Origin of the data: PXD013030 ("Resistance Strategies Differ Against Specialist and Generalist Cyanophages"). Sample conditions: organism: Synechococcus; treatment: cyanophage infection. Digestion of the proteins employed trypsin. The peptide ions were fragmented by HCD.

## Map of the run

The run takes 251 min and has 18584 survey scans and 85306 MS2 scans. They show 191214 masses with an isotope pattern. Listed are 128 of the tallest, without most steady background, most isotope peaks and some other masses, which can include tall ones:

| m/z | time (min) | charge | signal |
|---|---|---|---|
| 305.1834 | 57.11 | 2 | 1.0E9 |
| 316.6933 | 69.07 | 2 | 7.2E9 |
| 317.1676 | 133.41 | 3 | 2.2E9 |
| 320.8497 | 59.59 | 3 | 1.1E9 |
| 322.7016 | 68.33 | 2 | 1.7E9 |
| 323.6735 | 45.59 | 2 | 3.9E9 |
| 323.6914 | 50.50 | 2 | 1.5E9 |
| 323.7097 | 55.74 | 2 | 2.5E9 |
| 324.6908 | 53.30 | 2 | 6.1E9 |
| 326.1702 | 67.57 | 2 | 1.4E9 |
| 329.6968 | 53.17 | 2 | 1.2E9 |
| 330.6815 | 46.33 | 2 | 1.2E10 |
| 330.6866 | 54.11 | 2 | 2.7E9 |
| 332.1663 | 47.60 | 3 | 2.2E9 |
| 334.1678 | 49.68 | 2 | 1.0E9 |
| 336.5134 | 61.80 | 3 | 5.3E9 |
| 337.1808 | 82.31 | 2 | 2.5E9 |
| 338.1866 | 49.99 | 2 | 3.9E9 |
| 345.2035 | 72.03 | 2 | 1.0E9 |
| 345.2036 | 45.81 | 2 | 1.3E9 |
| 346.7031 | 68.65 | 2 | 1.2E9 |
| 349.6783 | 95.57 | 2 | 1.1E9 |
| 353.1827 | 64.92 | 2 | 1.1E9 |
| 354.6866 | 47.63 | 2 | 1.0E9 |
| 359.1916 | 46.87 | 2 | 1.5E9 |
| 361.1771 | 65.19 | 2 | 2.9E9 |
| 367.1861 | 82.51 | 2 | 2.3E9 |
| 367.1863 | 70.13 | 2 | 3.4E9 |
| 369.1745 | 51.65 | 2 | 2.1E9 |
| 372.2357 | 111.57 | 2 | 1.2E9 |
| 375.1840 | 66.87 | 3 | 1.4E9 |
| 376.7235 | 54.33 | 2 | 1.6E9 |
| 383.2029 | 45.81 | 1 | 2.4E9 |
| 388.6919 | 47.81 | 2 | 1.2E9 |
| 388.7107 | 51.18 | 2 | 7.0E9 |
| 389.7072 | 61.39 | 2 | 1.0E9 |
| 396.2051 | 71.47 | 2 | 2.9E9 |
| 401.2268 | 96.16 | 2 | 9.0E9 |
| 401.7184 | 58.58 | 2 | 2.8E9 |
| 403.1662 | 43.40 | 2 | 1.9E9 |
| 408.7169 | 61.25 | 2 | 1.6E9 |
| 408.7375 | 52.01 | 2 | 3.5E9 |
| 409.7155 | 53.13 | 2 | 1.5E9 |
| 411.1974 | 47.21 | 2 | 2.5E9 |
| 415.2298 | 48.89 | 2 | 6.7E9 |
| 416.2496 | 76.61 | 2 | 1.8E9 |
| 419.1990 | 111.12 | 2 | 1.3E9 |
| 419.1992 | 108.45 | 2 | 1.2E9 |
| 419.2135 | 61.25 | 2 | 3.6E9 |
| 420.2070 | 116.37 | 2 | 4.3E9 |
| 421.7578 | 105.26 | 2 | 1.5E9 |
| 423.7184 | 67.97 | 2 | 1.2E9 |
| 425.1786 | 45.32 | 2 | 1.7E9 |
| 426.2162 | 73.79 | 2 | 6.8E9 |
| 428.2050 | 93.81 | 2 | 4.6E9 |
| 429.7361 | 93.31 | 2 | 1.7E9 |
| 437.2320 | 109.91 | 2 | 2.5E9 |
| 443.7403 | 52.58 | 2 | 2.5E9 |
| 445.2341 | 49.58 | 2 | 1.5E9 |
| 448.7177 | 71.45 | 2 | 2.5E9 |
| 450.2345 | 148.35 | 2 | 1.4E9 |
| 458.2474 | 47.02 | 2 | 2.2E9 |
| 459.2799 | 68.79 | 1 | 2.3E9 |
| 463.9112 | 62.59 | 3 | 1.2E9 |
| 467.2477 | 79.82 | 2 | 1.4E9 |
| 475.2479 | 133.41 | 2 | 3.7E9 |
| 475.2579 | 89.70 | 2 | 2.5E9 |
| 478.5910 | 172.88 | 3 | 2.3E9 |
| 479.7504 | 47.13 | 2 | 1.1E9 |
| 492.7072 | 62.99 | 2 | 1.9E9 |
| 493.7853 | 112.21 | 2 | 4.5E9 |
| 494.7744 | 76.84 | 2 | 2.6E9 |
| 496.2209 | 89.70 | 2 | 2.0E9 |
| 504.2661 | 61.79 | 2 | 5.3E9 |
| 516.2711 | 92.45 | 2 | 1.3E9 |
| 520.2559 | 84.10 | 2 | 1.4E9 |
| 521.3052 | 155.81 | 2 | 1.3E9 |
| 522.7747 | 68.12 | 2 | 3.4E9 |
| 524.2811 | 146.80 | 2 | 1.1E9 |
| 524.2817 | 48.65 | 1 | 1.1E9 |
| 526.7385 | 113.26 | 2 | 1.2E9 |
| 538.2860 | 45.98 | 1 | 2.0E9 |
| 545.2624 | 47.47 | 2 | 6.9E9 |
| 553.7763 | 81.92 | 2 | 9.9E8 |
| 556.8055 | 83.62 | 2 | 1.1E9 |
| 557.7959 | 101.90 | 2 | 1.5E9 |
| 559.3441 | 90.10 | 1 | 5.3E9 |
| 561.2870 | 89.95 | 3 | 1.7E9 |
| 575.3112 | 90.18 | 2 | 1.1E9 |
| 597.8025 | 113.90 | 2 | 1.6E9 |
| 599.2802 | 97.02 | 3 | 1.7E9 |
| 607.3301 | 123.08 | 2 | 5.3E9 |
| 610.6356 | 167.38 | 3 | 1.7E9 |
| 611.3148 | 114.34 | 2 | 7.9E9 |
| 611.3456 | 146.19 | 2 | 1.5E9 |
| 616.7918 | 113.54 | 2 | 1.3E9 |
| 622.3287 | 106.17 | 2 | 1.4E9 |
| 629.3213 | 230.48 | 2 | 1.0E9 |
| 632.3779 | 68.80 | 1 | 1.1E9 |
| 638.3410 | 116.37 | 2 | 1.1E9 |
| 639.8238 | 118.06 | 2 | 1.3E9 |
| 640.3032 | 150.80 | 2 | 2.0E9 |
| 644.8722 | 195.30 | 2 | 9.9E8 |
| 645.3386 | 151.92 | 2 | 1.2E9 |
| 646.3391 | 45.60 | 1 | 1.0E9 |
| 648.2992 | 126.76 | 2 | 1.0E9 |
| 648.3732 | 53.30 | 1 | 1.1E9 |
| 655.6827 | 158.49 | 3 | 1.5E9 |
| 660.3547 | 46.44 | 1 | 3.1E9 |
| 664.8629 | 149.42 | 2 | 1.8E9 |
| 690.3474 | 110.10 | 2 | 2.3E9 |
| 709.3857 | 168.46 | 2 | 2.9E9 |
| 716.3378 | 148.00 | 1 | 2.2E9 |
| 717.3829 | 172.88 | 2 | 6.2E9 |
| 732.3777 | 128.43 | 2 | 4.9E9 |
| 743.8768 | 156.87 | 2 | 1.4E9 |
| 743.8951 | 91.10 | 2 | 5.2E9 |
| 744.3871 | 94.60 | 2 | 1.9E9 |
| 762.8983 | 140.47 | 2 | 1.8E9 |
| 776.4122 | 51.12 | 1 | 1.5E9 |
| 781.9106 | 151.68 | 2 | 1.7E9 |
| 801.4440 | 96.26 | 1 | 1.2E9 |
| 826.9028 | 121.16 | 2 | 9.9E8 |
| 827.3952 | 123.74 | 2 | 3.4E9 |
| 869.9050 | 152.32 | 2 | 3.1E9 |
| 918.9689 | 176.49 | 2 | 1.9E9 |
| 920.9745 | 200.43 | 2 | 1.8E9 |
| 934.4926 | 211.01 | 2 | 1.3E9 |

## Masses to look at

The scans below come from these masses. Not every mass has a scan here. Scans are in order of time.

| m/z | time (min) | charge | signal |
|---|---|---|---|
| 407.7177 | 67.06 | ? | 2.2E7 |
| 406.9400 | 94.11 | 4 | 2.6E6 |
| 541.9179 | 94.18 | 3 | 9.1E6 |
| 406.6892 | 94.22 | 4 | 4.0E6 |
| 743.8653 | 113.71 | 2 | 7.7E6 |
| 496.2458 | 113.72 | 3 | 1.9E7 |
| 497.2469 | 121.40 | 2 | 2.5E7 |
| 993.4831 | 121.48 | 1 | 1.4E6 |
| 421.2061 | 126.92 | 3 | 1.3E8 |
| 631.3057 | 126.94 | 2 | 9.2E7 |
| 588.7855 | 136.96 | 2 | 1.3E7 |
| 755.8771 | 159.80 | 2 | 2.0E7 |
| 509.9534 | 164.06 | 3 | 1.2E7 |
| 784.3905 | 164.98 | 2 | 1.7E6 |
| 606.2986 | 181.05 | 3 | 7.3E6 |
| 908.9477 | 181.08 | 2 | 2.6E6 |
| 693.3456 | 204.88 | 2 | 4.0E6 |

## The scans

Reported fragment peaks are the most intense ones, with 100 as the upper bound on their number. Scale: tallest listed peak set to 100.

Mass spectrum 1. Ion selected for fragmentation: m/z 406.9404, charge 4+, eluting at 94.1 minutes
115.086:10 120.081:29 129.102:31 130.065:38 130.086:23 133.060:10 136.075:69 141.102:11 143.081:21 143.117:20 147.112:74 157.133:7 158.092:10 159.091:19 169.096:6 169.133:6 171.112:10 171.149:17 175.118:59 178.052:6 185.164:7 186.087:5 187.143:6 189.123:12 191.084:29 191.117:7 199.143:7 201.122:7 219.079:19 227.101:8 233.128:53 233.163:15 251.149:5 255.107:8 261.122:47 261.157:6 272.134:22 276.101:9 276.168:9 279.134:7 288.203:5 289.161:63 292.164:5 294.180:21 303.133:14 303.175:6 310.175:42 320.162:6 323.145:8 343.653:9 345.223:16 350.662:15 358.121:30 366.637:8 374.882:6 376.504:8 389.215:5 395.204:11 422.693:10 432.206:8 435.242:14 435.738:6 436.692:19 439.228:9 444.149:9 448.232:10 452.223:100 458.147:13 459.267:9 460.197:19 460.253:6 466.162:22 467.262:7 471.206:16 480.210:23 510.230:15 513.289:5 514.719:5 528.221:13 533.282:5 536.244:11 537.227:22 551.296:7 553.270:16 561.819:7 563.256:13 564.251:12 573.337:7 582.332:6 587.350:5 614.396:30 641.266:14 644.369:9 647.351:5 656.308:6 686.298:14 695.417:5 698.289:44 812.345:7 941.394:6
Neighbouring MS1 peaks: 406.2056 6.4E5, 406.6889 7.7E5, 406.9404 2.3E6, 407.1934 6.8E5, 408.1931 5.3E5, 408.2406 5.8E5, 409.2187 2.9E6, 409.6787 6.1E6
Peptide matches:
  ANHHPEWSNVYNR with an M+1 precursor: secure, 99%
Fragment ions: 175.118 -> y1; 289.161 -> y2; 452.223 -> y3; 551.296 -> y4; 186.087 -> b2; 323.145 -> b3; 279.134 -> b5++; 686.298 -> b6; 343.653 -> b6++; 436.692 -> b7++; 480.210 -> b8++; 537.227 -> b9++; 272.134 -> y2-NH3; 533.282 -> y4-H2O; 941.394 -> b8-H2O; 471.206 -> b8-H2O++; 528.221 -> b9-H2O++; 158.092 -> a2; 136.075 -> immonium Y; 159.091 -> immonium W

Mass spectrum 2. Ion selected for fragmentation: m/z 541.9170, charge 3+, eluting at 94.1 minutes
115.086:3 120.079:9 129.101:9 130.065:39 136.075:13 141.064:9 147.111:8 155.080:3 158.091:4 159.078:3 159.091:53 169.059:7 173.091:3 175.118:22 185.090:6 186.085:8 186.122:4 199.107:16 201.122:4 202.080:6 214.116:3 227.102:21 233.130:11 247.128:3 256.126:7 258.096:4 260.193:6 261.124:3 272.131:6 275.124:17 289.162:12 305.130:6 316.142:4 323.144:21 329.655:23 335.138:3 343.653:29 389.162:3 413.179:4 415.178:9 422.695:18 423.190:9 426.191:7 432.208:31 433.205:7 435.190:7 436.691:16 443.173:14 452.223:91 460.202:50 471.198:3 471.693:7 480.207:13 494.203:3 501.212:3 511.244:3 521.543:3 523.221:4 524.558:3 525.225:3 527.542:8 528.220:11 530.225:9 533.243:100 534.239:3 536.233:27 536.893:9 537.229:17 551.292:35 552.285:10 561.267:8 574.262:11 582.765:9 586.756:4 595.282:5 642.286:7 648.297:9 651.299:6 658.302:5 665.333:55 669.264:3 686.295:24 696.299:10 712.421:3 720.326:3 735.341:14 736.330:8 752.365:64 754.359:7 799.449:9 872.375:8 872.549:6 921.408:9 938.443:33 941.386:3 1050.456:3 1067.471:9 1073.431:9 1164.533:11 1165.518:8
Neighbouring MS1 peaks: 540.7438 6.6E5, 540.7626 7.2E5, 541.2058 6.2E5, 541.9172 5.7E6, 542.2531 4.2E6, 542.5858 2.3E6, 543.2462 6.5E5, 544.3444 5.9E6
Peptide matches:
  ANHHPEWSNVYNR: secure, 99%
Fragment ions: 175.118 -> y1; 289.162 -> y2; 452.223 -> y3; 551.292 -> y4; 665.333 -> y5; 752.365 -> y6; 938.443 -> y7; 1067.471 -> y8; 534.239 -> y8++; 1164.533 -> y9; 582.765 -> y9++; 651.299 -> y10++; 186.085 -> b2; 323.144 -> b3; 460.202 -> b4; 686.295 -> b6; 343.653 -> b6++; 872.375 -> b7; 436.691 -> b7++; 480.207 -> b8++; 537.229 -> b9++; 586.756 -> b10++; 272.131 -> y2-NH3; 435.190 -> y3-NH3; 648.297 -> y5-NH3; 735.341 -> y6-NH3; 921.408 -> y7-NH3; 1050.456 -> y8-NH3; 574.262 -> y9-NH3++; 642.286 -> y10-H2O++; 169.059 -> b2-NH3; 305.130 -> b3-H2O; 443.173 -> b4-NH3; 669.264 -> b6-NH3; 335.138 -> b6-NH3++; 941.386 -> b8-H2O; 471.198 -> b8-H2O++; 471.693 -> b8-NH3++; 528.220 -> b9-H2O++; 158.091 -> a2; 432.208 -> a4; 658.302 -> a6; 536.233 -> prec-NH3+++; 186.122 -> int NV-CO; 199.107 -> int PE-CO; 202.080 -> int SN; 214.116 -> int NV; 227.102 -> int PE; 247.128 -> int HH-CO; 275.124 -> int HH; 413.179 -> int PEW; 136.075 -> immonium Y; 159.091 -> immonium W

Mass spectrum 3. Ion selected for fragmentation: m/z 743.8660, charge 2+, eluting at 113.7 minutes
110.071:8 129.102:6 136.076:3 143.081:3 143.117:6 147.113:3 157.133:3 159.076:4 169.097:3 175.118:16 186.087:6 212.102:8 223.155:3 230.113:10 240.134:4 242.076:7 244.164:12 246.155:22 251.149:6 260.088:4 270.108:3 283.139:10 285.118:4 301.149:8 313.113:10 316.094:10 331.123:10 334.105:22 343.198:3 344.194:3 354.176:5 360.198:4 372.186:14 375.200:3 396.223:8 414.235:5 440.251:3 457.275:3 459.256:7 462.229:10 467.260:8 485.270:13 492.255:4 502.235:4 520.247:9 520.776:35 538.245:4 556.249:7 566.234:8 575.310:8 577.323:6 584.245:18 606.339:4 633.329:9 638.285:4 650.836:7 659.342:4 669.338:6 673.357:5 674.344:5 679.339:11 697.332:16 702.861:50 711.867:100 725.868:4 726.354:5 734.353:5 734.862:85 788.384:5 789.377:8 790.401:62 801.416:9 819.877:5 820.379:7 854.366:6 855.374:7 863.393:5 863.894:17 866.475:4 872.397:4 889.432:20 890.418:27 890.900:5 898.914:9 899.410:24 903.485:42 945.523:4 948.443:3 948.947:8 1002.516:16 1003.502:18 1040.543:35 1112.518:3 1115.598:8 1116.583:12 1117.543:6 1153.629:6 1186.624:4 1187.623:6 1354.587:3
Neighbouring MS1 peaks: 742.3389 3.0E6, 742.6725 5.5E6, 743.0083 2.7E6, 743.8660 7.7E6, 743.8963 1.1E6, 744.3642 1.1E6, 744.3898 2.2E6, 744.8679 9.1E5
Peptide matches:
  EGM(+15.99)IHISQLSEAR: secure, 99%
Fragment ions: 175.118 -> y1; 246.155 -> y2; 375.200 -> y3; 462.229 -> y4; 575.310 -> y5; 790.401 -> y7; 903.485 -> y8; 1040.543 -> y9; 520.776 -> y9++; 1153.629 -> y10; 577.323 -> y10++; 650.836 -> y11++; 679.339 -> y12++; 334.105 -> b3; 584.245 -> b5; 697.332 -> b6; 270.108 -> b3-CH4SO; 316.094 -> b3-H2O; 520.247 -> b5-CH4SO; 566.234 -> b5-H2O; 633.329 -> b6-CH4SO; 159.076 -> a2; 556.249 -> a5; 669.338 -> a6; 711.867 -> prec-CH4SO++; 734.862 -> prec-H2O++; 110.071 -> immonium H

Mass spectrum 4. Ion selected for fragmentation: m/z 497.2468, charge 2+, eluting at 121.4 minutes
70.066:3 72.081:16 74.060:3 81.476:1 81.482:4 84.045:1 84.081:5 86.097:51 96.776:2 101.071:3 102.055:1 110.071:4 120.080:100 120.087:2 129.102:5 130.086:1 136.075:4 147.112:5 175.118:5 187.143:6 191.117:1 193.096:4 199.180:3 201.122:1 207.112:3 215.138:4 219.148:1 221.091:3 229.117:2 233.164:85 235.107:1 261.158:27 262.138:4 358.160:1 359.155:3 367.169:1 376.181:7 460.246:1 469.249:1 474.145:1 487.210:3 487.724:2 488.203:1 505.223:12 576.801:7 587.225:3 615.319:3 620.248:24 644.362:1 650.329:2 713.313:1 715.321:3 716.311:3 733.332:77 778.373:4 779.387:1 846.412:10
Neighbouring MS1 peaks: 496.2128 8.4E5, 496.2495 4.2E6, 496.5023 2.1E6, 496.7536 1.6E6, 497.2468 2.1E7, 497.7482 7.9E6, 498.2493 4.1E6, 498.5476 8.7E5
Peptide matches:
  FLLDENDK: secure, 99%
Fragment ions: 147.112 -> y1; 262.138 -> y2; 376.181 -> y3; 505.223 -> y4; 620.248 -> y5; 733.332 -> y6; 367.169 -> y6++; 846.412 -> y7; 261.158 -> b2; 129.102 -> y1-H2O; 130.086 -> y1-NH3; 359.155 -> y3-NH3; 487.210 -> y4-H2O; 716.311 -> y6-NH3; 715.321 -> b6-NH3; 233.164 -> a2; 201.122 -> int LD-CO; 229.117 -> int LD; 358.160 -> int LDE; 474.145 -> int DEND; 84.045 -> immonium E-H2O; 84.081 -> immonium K-NH3; 86.097 -> immonium L/I; 102.055 -> immonium E; 120.080 -> immonium F

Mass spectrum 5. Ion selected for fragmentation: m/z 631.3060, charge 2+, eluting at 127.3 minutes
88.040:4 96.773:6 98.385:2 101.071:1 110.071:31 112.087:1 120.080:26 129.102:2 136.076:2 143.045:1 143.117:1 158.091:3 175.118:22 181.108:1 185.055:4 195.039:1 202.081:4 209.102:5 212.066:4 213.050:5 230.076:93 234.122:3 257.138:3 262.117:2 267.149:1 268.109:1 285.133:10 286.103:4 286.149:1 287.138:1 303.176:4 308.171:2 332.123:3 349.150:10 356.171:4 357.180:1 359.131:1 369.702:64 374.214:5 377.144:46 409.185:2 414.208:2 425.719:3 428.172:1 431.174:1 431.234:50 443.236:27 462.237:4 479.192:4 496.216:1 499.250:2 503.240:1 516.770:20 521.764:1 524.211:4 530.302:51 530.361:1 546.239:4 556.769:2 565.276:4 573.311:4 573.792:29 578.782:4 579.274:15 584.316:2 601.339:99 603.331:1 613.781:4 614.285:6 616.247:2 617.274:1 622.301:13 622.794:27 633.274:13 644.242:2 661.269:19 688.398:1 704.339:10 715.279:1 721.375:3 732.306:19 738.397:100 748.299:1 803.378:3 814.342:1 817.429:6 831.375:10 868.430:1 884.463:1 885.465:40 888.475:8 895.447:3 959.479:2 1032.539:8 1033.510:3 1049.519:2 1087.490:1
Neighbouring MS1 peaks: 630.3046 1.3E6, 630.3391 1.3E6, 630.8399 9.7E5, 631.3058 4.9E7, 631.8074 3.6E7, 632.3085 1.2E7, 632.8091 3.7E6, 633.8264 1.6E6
Peptide matches:
  DNFFHAVGAQR: secure, 99%
Fragment ions: 175.118 -> y1; 303.176 -> y2; 374.214 -> y3; 431.234 -> y4; 530.302 -> y5; 601.339 -> y6; 738.397 -> y7; 369.702 -> y7++; 885.465 -> y8; 443.236 -> y8++; 1032.539 -> y9; 516.770 -> y9++; 573.792 -> y10++; 230.076 -> b2; 377.144 -> b3; 524.211 -> b4; 661.269 -> b5; 732.306 -> b6; 831.375 -> b7; 1087.490 -> b10; 158.091 -> y1-NH3; 286.149 -> y2-NH3; 414.208 -> y4-NH3; 257.138 -> y5-NH3++; 584.316 -> y6-NH3; 721.375 -> y7-NH3; 868.430 -> y8-NH3; 565.276 -> y10-NH3++; 212.066 -> b2-H2O; 213.050 -> b2-NH3; 359.131 -> b3-H2O; 644.242 -> b5-NH3; 715.279 -> b6-NH3; 814.342 -> b7-NH3; 88.040 -> a1; 202.081 -> a2; 349.150 -> a3; 496.216 -> a4; 633.274 -> a5; 803.378 -> a7; 622.301 -> prec-H2O++; 622.794 -> prec-NH3++; 181.108 -> int HA-CO; 209.102 -> int HA; 234.122 -> int NF-CO; 262.117 -> int NF; 285.133 -> int FH; 308.171 -> int HAV; 356.171 -> int FHA; 409.185 -> int NFF; 503.240 -> int FFHA; 101.071 -> immonium Q; 110.071 -> immonium H; 112.087 -> immonium R-NH3; 120.080 -> immonium F

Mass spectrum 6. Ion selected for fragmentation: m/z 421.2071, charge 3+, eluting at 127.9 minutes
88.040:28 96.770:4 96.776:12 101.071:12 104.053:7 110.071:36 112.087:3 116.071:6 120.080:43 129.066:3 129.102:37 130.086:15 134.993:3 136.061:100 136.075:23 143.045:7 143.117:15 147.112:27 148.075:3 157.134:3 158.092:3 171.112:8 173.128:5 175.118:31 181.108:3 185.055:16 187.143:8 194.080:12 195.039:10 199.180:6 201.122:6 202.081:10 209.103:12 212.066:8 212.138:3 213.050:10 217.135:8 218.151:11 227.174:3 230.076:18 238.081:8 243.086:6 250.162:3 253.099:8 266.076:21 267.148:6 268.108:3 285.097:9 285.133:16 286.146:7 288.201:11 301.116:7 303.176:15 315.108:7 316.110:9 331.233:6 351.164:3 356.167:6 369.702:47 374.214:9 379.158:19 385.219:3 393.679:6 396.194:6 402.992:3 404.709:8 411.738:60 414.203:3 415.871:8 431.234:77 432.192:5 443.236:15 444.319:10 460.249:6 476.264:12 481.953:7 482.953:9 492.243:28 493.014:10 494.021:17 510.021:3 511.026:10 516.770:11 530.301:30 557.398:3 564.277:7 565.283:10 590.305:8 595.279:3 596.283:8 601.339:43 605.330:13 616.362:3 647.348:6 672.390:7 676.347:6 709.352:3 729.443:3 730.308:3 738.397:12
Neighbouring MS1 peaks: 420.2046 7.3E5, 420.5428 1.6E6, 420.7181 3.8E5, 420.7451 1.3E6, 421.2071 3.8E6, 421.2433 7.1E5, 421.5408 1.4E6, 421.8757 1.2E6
Same neutral mass as scan 5, in a different charge state. The peaks in common include scan 5's y3, y4, y5, y6, y7, y7++, y8++ and y9++.
Peptide matches:
  DNFFHAVGAQR: secure, 99%
Fragment ions: 175.118 -> y1; 303.176 -> y2; 374.214 -> y3; 431.234 -> y4; 530.301 -> y5; 601.339 -> y6; 738.397 -> y7; 369.702 -> y7++; 443.236 -> y8++; 516.770 -> y9++; 230.076 -> b2; 158.092 -> y1-NH3; 286.146 -> y2-NH3; 414.203 -> y4-NH3; 565.283 -> y10-NH3++; 212.066 -> b2-H2O; 213.050 -> b2-NH3; 88.040 -> a1; 202.081 -> a2; 101.071 -> immonium Q; 110.071 -> immonium H; 112.087 -> immonium R-NH3; 120.080 -> immonium F

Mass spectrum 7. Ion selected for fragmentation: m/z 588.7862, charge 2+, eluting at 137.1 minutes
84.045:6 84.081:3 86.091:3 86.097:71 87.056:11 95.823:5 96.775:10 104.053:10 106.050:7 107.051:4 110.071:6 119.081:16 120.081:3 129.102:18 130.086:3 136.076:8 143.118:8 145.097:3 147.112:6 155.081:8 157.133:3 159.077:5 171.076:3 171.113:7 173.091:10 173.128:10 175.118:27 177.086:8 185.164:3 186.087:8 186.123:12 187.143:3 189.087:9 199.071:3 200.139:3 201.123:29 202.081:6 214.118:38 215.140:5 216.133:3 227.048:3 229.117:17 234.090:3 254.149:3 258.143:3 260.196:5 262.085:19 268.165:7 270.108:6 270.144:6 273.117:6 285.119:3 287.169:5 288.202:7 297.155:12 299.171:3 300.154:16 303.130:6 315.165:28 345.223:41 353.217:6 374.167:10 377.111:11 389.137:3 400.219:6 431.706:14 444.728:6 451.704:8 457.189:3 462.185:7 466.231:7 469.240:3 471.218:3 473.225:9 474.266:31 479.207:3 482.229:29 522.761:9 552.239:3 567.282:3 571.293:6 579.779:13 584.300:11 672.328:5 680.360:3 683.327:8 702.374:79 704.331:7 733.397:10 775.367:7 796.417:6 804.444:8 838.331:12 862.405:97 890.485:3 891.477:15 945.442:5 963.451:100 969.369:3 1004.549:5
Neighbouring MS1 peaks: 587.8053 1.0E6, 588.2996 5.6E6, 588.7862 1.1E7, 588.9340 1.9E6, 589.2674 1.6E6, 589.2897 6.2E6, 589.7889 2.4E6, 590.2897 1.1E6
Peptide matches:
  GGVTC(+57.02)DLEGLR: secure, 99%
Fragment ions: 175.118 -> y1; 288.202 -> y2; 345.223 -> y3; 474.266 -> y4; 702.374 -> y6; 862.405 -> y7; 431.706 -> y7++; 963.451 -> y8; 482.229 -> y8++; 214.118 -> b3; 315.165 -> b4; 945.442 -> y8-H2O; 473.225 -> y8-H2O++; 522.761 -> y9-H2O++; 297.155 -> b4-H2O; 457.189 -> b5-H2O; 87.056 -> a2; 186.123 -> a3; 287.169 -> a4; 579.779 -> prec-H2O++; 143.118 -> int GL-CO; 171.113 -> int GL; 173.128 -> int VT-CO; 201.123 -> int VT; 229.117 -> int DL; 234.090 -> int TC(+57.02)-CO; 258.143 -> int GVT; 262.085 -> int TC(+57.02); 300.154 -> int LEG; 377.111 -> int TC(+57.02)D; 84.045 -> immonium E-H2O; 86.097 -> immonium L/I

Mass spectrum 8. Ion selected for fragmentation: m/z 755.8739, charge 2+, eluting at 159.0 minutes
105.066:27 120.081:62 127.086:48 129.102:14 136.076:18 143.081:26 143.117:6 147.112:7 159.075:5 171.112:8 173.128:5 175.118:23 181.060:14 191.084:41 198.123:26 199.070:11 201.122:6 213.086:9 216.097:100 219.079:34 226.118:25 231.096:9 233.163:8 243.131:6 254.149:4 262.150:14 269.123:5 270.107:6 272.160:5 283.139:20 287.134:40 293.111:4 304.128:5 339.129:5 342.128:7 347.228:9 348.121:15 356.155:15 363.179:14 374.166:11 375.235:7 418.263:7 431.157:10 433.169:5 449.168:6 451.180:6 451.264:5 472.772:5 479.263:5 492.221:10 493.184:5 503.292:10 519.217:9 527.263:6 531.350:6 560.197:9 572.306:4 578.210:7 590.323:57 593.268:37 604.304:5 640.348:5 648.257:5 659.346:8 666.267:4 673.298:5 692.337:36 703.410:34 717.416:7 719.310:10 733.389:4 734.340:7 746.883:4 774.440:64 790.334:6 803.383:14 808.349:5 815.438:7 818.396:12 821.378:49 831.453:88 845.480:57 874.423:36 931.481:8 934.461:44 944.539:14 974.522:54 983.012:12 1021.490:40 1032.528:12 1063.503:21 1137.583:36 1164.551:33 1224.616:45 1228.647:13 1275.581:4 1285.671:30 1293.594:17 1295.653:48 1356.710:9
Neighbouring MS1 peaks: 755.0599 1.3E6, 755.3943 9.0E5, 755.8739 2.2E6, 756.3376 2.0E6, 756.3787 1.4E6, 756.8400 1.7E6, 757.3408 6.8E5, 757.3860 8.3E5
Peptide matches:
  SQASYEAAISQLSR: secure, 99%
Fragment ions: 175.118 -> y1; 262.150 -> y2; 375.235 -> y3; 503.292 -> y4; 590.323 -> y5; 703.410 -> y6; 774.440 -> y7; 845.480 -> y8; 974.522 -> y9; 1137.583 -> y10; 1224.616 -> y11; 1295.653 -> y12; 216.097 -> b2; 287.134 -> b3; 374.166 -> b4; 666.267 -> b6; 808.349 -> b8; 604.304 -> y11-NH3++; 199.070 -> b2-NH3; 269.123 -> b3-H2O; 270.107 -> b3-NH3; 356.155 -> b4-H2O; 519.217 -> b5-H2O; 648.257 -> b6-H2O; 790.334 -> b8-H2O; 254.149 -> int AIS-H2O; 272.160 -> int AIS; 451.180 -> int ASYE; 136.076 -> immonium Y
Probably mixed in: SMETELEVTEGMR/2 at m/z 756.33, with 219.079 -> b2; 348.121 -> b3; 363.179 -> y3; 449.168 -> b4; 492.221 -> y4; 578.210 -> b5; 593.268 -> y5; 692.337 -> y6; 821.378 -> y7; 934.461 -> y8; 1063.503 -> y9; 1164.551 -> y10; 1293.594 -> y11

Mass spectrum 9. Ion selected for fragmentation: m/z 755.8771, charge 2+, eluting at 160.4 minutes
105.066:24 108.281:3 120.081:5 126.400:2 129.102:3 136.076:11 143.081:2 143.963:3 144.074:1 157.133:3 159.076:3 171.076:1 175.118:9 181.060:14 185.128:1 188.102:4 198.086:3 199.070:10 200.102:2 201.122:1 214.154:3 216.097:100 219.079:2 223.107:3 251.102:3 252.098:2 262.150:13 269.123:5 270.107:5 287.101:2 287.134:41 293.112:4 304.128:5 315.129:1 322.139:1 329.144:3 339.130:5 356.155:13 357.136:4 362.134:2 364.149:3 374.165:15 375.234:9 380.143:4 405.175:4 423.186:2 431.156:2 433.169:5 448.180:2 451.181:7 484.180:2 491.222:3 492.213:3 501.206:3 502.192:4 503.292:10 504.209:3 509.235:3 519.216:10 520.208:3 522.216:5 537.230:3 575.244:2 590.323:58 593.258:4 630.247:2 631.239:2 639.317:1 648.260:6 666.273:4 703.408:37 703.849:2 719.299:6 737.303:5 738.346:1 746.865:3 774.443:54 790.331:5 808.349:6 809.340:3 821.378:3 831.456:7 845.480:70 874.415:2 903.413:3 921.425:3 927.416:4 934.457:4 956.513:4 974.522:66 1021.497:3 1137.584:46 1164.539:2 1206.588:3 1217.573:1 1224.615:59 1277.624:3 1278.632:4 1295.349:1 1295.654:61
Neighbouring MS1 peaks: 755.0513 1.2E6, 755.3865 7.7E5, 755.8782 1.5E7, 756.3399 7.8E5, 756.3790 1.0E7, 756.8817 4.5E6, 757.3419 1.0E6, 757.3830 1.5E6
The same precursor as scan 8. Recurring here: scan 8's y5, y6, y7, y8, y9, y10, y11 and y12.
Peptide matches:
  SQASYEAAISQLSR: secure, 99%
Fragment ions: 175.118 -> y1; 262.150 -> y2; 375.234 -> y3; 503.292 -> y4; 590.323 -> y5; 703.408 -> y6; 774.443 -> y7; 845.480 -> y8; 974.522 -> y9; 1137.584 -> y10; 1224.615 -> y11; 1295.654 -> y12; 216.097 -> b2; 287.134 -> b3; 374.165 -> b4; 537.230 -> b5; 666.273 -> b6; 737.303 -> b7; 808.349 -> b8; 921.425 -> b9; 956.513 -> y9-H2O; 1278.632 -> y12-NH3; 703.849 -> y13-NH3++; 198.086 -> b2-H2O; 199.070 -> b2-NH3; 269.123 -> b3-H2O; 270.107 -> b3-NH3; 356.155 -> b4-H2O; 357.136 -> b4-NH3; 519.216 -> b5-H2O; 648.260 -> b6-H2O; 719.299 -> b7-H2O; 790.331 -> b8-H2O; 903.413 -> b9-H2O; 188.102 -> a2; 509.235 -> a5; 746.865 -> prec-H2O++; 143.081 -> int AA; 157.133 -> int AI-CO; 159.076 -> int AS; 185.128 -> int AI; 200.102 -> int QA; 201.122 -> int IS; 223.107 -> int SY-CO; 251.102 -> int SY; 293.112 -> int YE; 304.128 -> int ASY-H2O; 322.139 -> int ASY; 362.134 -> int SYE-H2O; 364.149 -> int YEA; 380.143 -> int SYE; 451.181 -> int ASYE; 136.076 -> immonium Y

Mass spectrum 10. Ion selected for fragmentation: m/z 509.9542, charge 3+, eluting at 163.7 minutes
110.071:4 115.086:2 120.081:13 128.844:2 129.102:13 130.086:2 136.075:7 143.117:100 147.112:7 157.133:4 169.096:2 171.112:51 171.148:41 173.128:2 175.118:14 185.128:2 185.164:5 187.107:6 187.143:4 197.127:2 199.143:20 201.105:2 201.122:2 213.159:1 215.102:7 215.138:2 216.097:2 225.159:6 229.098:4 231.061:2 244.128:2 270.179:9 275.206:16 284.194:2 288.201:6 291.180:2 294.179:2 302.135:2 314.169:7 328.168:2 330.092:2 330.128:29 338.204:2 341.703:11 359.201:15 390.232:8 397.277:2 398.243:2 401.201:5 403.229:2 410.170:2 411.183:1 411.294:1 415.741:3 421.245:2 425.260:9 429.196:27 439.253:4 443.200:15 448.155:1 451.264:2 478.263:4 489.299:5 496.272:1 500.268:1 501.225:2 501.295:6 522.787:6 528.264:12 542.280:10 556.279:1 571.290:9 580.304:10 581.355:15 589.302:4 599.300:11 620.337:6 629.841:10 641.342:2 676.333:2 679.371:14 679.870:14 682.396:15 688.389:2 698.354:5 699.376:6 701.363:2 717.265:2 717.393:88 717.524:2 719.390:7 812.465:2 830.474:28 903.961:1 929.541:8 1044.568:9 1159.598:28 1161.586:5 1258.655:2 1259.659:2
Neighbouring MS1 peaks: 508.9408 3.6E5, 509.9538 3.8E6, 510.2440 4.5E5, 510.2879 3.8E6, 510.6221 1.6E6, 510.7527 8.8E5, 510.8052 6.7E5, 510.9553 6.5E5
Peptide matches:
  VIDAAGVAIATQEIR with an M+1 precursor: uncertain, 50%
Fragment ions: 175.118 -> y1; 288.201 -> y2; 717.393 -> y6; 359.201 -> y6++; 830.474 -> y7; 415.741 -> y7++; 451.264 -> y8++; 213.159 -> b2; 699.376 -> y6-H2O; 812.465 -> y7-H2O; 679.371 -> b8-H2O; 185.164 -> a2

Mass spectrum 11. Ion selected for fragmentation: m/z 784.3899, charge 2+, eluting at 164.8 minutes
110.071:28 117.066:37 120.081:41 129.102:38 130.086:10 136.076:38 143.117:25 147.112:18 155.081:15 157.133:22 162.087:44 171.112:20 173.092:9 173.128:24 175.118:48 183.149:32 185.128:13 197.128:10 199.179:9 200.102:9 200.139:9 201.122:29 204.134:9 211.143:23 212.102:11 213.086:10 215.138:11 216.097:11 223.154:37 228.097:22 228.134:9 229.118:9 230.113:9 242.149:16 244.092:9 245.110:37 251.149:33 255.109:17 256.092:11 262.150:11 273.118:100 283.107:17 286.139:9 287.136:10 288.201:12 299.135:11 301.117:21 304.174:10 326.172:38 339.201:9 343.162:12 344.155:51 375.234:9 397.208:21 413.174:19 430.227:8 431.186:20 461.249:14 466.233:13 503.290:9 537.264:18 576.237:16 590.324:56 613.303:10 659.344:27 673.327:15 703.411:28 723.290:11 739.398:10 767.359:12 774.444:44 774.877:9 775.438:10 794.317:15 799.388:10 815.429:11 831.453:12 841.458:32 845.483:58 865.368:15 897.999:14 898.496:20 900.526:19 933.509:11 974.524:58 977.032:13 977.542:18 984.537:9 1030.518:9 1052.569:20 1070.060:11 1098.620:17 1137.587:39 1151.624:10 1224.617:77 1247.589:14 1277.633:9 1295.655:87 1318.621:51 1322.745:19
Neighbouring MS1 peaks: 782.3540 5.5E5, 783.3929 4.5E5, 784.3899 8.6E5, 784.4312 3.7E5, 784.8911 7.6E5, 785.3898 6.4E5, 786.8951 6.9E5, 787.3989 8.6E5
Relative to scan 9, this peptide measures about 57.03 Da heavier. The peaks in common include that scan's y5, y6, y7, y8, y9, y10, y11 and y12. Moved by the same mass: scan 9's b2 to 273.118, b3 to 344.155, b4 to 431.186, b6 to 723.290, b8 to 865.368.
Peptide matches:
  (+57.02)-SQASYEAAISQLSR: favoured, 65%
Fragment ions: 175.118 -> y1; 262.150 -> y2; 375.234 -> y3; 503.290 -> y4; 590.324 -> y5; 703.411 -> y6; 774.444 -> y7; 845.483 -> y8; 974.524 -> y9; 1137.587 -> y10; 1224.617 -> y11; 1295.655 -> y12; 273.118 -> b2; 344.155 -> b3; 431.186 -> b4; 723.290 -> b6; 865.368 -> b8; 1277.633 -> y12-H2O; 255.109 -> b2-H2O; 256.092 -> b2-NH3; 413.174 -> b4-H2O; 576.237 -> b5-H2O; 117.066 -> a1; 157.133 -> int AI-CO; 173.128 -> int IS-CO; 185.128 -> int AI; 200.102 -> int QA; 201.122 -> int IS; 216.097 -> int SQ; 242.149 -> int QL; 287.136 -> int QAS; 136.076 -> immonium Y

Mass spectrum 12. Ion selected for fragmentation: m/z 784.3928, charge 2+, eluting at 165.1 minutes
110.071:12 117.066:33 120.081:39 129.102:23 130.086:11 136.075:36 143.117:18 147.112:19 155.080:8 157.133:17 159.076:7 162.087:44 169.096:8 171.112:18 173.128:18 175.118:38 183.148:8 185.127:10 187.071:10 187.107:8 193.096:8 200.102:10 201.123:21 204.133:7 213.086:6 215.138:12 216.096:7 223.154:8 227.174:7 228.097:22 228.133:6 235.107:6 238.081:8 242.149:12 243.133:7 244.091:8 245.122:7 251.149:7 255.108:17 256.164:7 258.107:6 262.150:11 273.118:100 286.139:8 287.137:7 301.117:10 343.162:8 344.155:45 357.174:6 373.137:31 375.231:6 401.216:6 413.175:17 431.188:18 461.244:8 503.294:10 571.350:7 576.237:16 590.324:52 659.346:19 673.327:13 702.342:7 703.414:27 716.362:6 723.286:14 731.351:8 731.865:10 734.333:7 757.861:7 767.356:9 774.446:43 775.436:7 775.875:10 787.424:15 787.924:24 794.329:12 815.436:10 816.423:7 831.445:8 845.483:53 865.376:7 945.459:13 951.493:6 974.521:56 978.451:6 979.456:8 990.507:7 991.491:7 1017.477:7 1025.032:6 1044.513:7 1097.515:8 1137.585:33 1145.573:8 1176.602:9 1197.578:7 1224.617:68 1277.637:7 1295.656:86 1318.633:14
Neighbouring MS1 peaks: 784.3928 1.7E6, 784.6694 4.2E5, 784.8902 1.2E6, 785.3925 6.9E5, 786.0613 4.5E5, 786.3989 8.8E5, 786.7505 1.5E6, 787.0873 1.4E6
Peptide matches:
  (+57.02)-SQASYEAAISQLSR: outside chance, 35%
Fragment ions: 175.118 -> y1; 262.150 -> y2; 375.231 -> y3; 503.294 -> y4; 590.324 -> y5; 703.414 -> y6; 774.446 -> y7; 845.483 -> y8; 974.521 -> y9; 1137.585 -> y10; 1224.617 -> y11; 1295.656 -> y12; 273.118 -> b2; 344.155 -> b3; 431.188 -> b4; 723.286 -> b6; 794.329 -> b7; 978.451 -> b9; 1277.637 -> y12-H2O; 255.108 -> b2-H2O; 413.175 -> b4-H2O; 576.237 -> b5-H2O; 117.066 -> a1; 245.122 -> a2; 775.875 -> prec-NH3++; 157.133 -> int AI-CO; 159.076 -> int AS; 173.128 -> int IS-CO; 185.127 -> int AI; 200.102 -> int QA; 201.123 -> int IS; 216.096 -> int SQ; 242.149 -> int QL; 256.164 -> int AAI; 287.137 -> int QAS; 136.075 -> immonium Y; 979.456 -> b9 13C

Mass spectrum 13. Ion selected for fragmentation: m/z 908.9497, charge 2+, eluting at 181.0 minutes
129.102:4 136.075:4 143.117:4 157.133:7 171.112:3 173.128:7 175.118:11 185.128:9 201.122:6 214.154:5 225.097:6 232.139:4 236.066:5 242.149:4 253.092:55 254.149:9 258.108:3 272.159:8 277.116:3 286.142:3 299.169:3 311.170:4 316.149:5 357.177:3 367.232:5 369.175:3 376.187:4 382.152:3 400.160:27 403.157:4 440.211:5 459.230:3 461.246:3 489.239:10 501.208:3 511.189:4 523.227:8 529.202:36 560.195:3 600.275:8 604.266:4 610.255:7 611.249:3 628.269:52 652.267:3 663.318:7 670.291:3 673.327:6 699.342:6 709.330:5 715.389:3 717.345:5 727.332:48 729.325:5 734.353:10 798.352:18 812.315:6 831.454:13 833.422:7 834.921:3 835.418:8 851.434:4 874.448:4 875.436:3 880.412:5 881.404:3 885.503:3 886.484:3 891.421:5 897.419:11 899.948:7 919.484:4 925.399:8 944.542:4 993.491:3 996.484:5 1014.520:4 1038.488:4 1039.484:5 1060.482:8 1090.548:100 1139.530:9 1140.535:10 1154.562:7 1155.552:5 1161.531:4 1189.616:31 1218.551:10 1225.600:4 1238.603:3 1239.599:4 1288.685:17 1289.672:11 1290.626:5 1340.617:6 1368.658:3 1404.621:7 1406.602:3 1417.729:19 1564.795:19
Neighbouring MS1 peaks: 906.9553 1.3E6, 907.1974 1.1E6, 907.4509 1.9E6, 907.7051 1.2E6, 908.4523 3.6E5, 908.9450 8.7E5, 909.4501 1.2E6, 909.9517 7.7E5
Peptide matches:
  DHFEVVPLYIDQEGR: probable, 90%
Fragment ions: 175.118 -> y1; 232.139 -> y2; 489.239 -> y4; 604.266 -> y5; 717.345 -> y6; 880.412 -> y7; 993.491 -> y8; 1090.548 -> y9; 1189.616 -> y10; 1288.685 -> y11; 1417.729 -> y12; 1564.795 -> y13; 851.434 -> y14++; 253.092 -> b2; 400.160 -> b3; 529.202 -> b4; 628.269 -> b5; 727.332 -> b6; 699.342 -> y6-H2O; 382.152 -> b3-H2O; 511.189 -> b4-H2O; 610.255 -> b5-H2O; 709.330 -> b6-H2O; 225.097 -> a2; 501.208 -> a4; 600.275 -> a5; 258.108 -> int QE; 277.116 -> int FE; 357.177 -> int IDQ; 376.187 -> int FEV; 136.075 -> immonium Y

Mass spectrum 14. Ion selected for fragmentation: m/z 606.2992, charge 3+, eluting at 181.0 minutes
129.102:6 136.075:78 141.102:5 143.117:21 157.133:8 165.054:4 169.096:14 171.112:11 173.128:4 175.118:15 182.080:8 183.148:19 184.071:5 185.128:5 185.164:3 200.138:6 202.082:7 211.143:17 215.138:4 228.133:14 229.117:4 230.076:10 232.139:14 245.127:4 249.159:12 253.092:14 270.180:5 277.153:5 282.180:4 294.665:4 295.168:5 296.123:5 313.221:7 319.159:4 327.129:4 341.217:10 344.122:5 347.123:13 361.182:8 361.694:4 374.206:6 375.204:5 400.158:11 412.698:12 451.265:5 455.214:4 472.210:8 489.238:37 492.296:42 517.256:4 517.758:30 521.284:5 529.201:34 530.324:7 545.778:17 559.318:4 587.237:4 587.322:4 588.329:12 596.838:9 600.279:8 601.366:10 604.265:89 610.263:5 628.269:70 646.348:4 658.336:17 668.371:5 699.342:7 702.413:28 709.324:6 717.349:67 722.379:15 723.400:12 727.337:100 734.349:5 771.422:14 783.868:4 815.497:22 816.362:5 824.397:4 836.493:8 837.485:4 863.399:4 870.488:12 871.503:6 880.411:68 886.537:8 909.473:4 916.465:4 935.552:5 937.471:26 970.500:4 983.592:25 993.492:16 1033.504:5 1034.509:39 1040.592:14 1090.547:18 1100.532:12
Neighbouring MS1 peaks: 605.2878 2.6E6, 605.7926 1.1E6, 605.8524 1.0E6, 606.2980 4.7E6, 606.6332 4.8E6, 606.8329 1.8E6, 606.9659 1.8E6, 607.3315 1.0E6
The same neutral mass as scan 13, in a different charge state and at about the same time. The peaks in common include scan 13's y1, y2, y4, y5, y6, y7, y8 and y9.
Peptide matches:
  DHFEVVPLYIDQEGR: secure, 99%
Fragment ions: 175.118 -> y1; 232.139 -> y2; 361.182 -> y3; 489.238 -> y4; 604.265 -> y5; 717.349 -> y6; 880.411 -> y7; 993.492 -> y8; 1090.547 -> y9; 545.778 -> y9++; 253.092 -> b2; 400.158 -> b3; 529.201 -> b4; 628.269 -> b5; 727.337 -> b6; 824.397 -> b7; 412.698 -> b7++; 937.471 -> b8; 1100.532 -> b9; 472.210 -> y4-NH3; 587.237 -> y5-NH3; 699.342 -> y6-H2O; 610.263 -> b5-H2O; 709.324 -> b6-H2O; 909.473 -> a8; 183.148 -> int PL-CO; 211.143 -> int PL; 229.117 -> int EV; 249.159 -> int LY-CO; 277.153 -> int LY; 374.206 -> int PLY; 136.075 -> immonium Y

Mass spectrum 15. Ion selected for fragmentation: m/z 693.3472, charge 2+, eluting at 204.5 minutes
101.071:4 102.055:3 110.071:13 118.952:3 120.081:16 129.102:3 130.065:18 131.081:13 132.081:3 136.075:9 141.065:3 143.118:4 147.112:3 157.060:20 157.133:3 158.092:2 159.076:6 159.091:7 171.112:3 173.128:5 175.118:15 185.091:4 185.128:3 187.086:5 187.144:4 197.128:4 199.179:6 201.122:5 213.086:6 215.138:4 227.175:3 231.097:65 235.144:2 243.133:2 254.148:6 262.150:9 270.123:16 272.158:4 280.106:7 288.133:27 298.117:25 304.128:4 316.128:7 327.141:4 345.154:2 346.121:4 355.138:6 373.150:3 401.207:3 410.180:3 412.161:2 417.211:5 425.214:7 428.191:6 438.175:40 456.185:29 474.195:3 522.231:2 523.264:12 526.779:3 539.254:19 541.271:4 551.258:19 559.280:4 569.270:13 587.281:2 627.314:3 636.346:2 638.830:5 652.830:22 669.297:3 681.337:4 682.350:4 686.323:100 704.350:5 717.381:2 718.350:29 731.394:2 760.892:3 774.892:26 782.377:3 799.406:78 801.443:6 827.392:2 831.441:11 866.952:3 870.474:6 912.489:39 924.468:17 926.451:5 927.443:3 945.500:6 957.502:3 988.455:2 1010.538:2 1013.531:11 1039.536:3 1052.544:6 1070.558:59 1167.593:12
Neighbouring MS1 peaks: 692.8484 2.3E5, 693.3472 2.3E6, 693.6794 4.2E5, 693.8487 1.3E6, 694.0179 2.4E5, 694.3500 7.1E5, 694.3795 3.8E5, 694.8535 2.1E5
Peptide matches:
  EWGTLIFNYSR: secure, 99%
Fragment ions: 175.118 -> y1; 262.150 -> y2; 425.214 -> y3; 539.254 -> y4; 686.323 -> y5; 799.406 -> y6; 912.489 -> y7; 1013.531 -> y8; 1070.558 -> y9; 316.128 -> b2; 373.150 -> b3; 474.195 -> b4; 587.281 -> b5; 158.092 -> y1-NH3; 522.231 -> y4-NH3; 669.297 -> y5-NH3; 782.377 -> y6-NH3; 1052.544 -> y9-H2O; 526.779 -> y9-H2O++; 298.117 -> b2-H2O; 355.138 -> b3-H2O; 456.185 -> b4-H2O; 569.270 -> b5-H2O; 682.350 -> b6-H2O; 102.055 -> a1; 288.133 -> a2; 345.154 -> a3; 131.081 -> int GT-CO; 141.065 -> int GT-H2O; 159.076 -> int GT; 187.144 -> int TL-CO; 197.128 -> int TL-H2O; 199.179 -> int LI-CO; 215.138 -> int TL; 227.175 -> int LI; 254.148 -> int GTL-H2O; 272.158 -> int GTL; 120.081 -> immonium F; 136.075 -> immonium Y; 159.091 -> immonium W

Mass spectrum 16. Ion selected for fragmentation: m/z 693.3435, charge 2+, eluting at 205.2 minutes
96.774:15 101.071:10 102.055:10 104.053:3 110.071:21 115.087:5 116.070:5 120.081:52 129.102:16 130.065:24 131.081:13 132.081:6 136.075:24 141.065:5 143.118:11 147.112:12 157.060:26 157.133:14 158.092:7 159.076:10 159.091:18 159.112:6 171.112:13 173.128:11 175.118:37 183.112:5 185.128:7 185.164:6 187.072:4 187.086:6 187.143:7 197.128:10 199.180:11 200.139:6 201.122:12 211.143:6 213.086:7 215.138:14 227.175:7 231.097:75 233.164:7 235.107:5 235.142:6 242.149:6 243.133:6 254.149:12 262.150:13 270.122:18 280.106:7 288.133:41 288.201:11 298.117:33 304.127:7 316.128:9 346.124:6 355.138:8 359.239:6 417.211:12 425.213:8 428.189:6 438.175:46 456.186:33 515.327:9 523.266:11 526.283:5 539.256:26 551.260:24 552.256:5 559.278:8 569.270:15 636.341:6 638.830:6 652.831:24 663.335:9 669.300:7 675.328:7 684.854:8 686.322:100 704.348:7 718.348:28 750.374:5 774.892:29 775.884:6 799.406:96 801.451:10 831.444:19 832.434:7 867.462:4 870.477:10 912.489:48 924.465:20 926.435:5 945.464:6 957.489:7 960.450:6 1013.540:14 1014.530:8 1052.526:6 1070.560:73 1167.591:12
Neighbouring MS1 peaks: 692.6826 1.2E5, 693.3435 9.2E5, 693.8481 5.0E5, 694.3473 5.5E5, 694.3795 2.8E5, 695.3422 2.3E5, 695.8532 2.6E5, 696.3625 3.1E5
The same precursor as scan 15. Shared peaks include that scan's y2, y3, y4, y5, y6, y7, y8 and y9.
Peptide matches:
  EWGTLIFNYSR: secure, 99%
Fragment ions: 175.118 -> y1; 262.150 -> y2; 425.213 -> y3; 539.256 -> y4; 686.322 -> y5; 799.406 -> y6; 912.489 -> y7; 1013.540 -> y8; 1070.560 -> y9; 316.128 -> b2; 158.092 -> y1-NH3; 669.300 -> y5-NH3; 298.117 -> b2-H2O; 355.138 -> b3-H2O; 456.186 -> b4-H2O; 569.270 -> b5-H2O; 102.055 -> a1; 288.133 -> a2; 131.081 -> int GT-CO; 141.065 -> int GT-H2O; 159.076 -> int GT; 187.143 -> int TL-CO; 197.128 -> int TL-H2O; 199.180 -> int LI-CO; 215.138 -> int TL; 227.175 -> int LI; 120.081 -> immonium F; 136.075 -> immonium Y; 159.091 -> immonium W

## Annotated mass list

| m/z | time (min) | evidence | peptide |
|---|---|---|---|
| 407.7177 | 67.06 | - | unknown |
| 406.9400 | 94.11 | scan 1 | ANHHPEWSNVYNR with an M+1 precursor |
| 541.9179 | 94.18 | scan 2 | ANHHPEWSNVYNR |
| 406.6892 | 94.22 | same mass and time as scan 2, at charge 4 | ANHHPEWSNVYNR |
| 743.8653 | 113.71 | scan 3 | EGM(+15.99)IHISQLSEAR |
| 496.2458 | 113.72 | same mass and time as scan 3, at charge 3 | EGM(+15.99)IHISQLSEAR |
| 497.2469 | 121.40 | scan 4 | FLLDENDK |
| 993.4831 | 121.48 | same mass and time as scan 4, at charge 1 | FLLDENDK |
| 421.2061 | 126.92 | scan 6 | DNFFHAVGAQR |
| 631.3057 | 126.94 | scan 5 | DNFFHAVGAQR |
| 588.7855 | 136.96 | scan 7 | GGVTC(+57.02)DLEGLR |
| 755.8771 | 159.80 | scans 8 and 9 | SQASYEAAISQLSR |
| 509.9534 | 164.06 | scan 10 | VIDAAGVAIATQEIR with an M+1 precursor (only a guess) |
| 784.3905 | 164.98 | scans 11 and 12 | (+57.02)-SQASYEAAISQLSR (uncertain) |
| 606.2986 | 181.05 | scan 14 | DHFEVVPLYIDQEGR |
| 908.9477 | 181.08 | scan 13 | DHFEVVPLYIDQEGR |
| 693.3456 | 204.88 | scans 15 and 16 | EWGTLIFNYSR |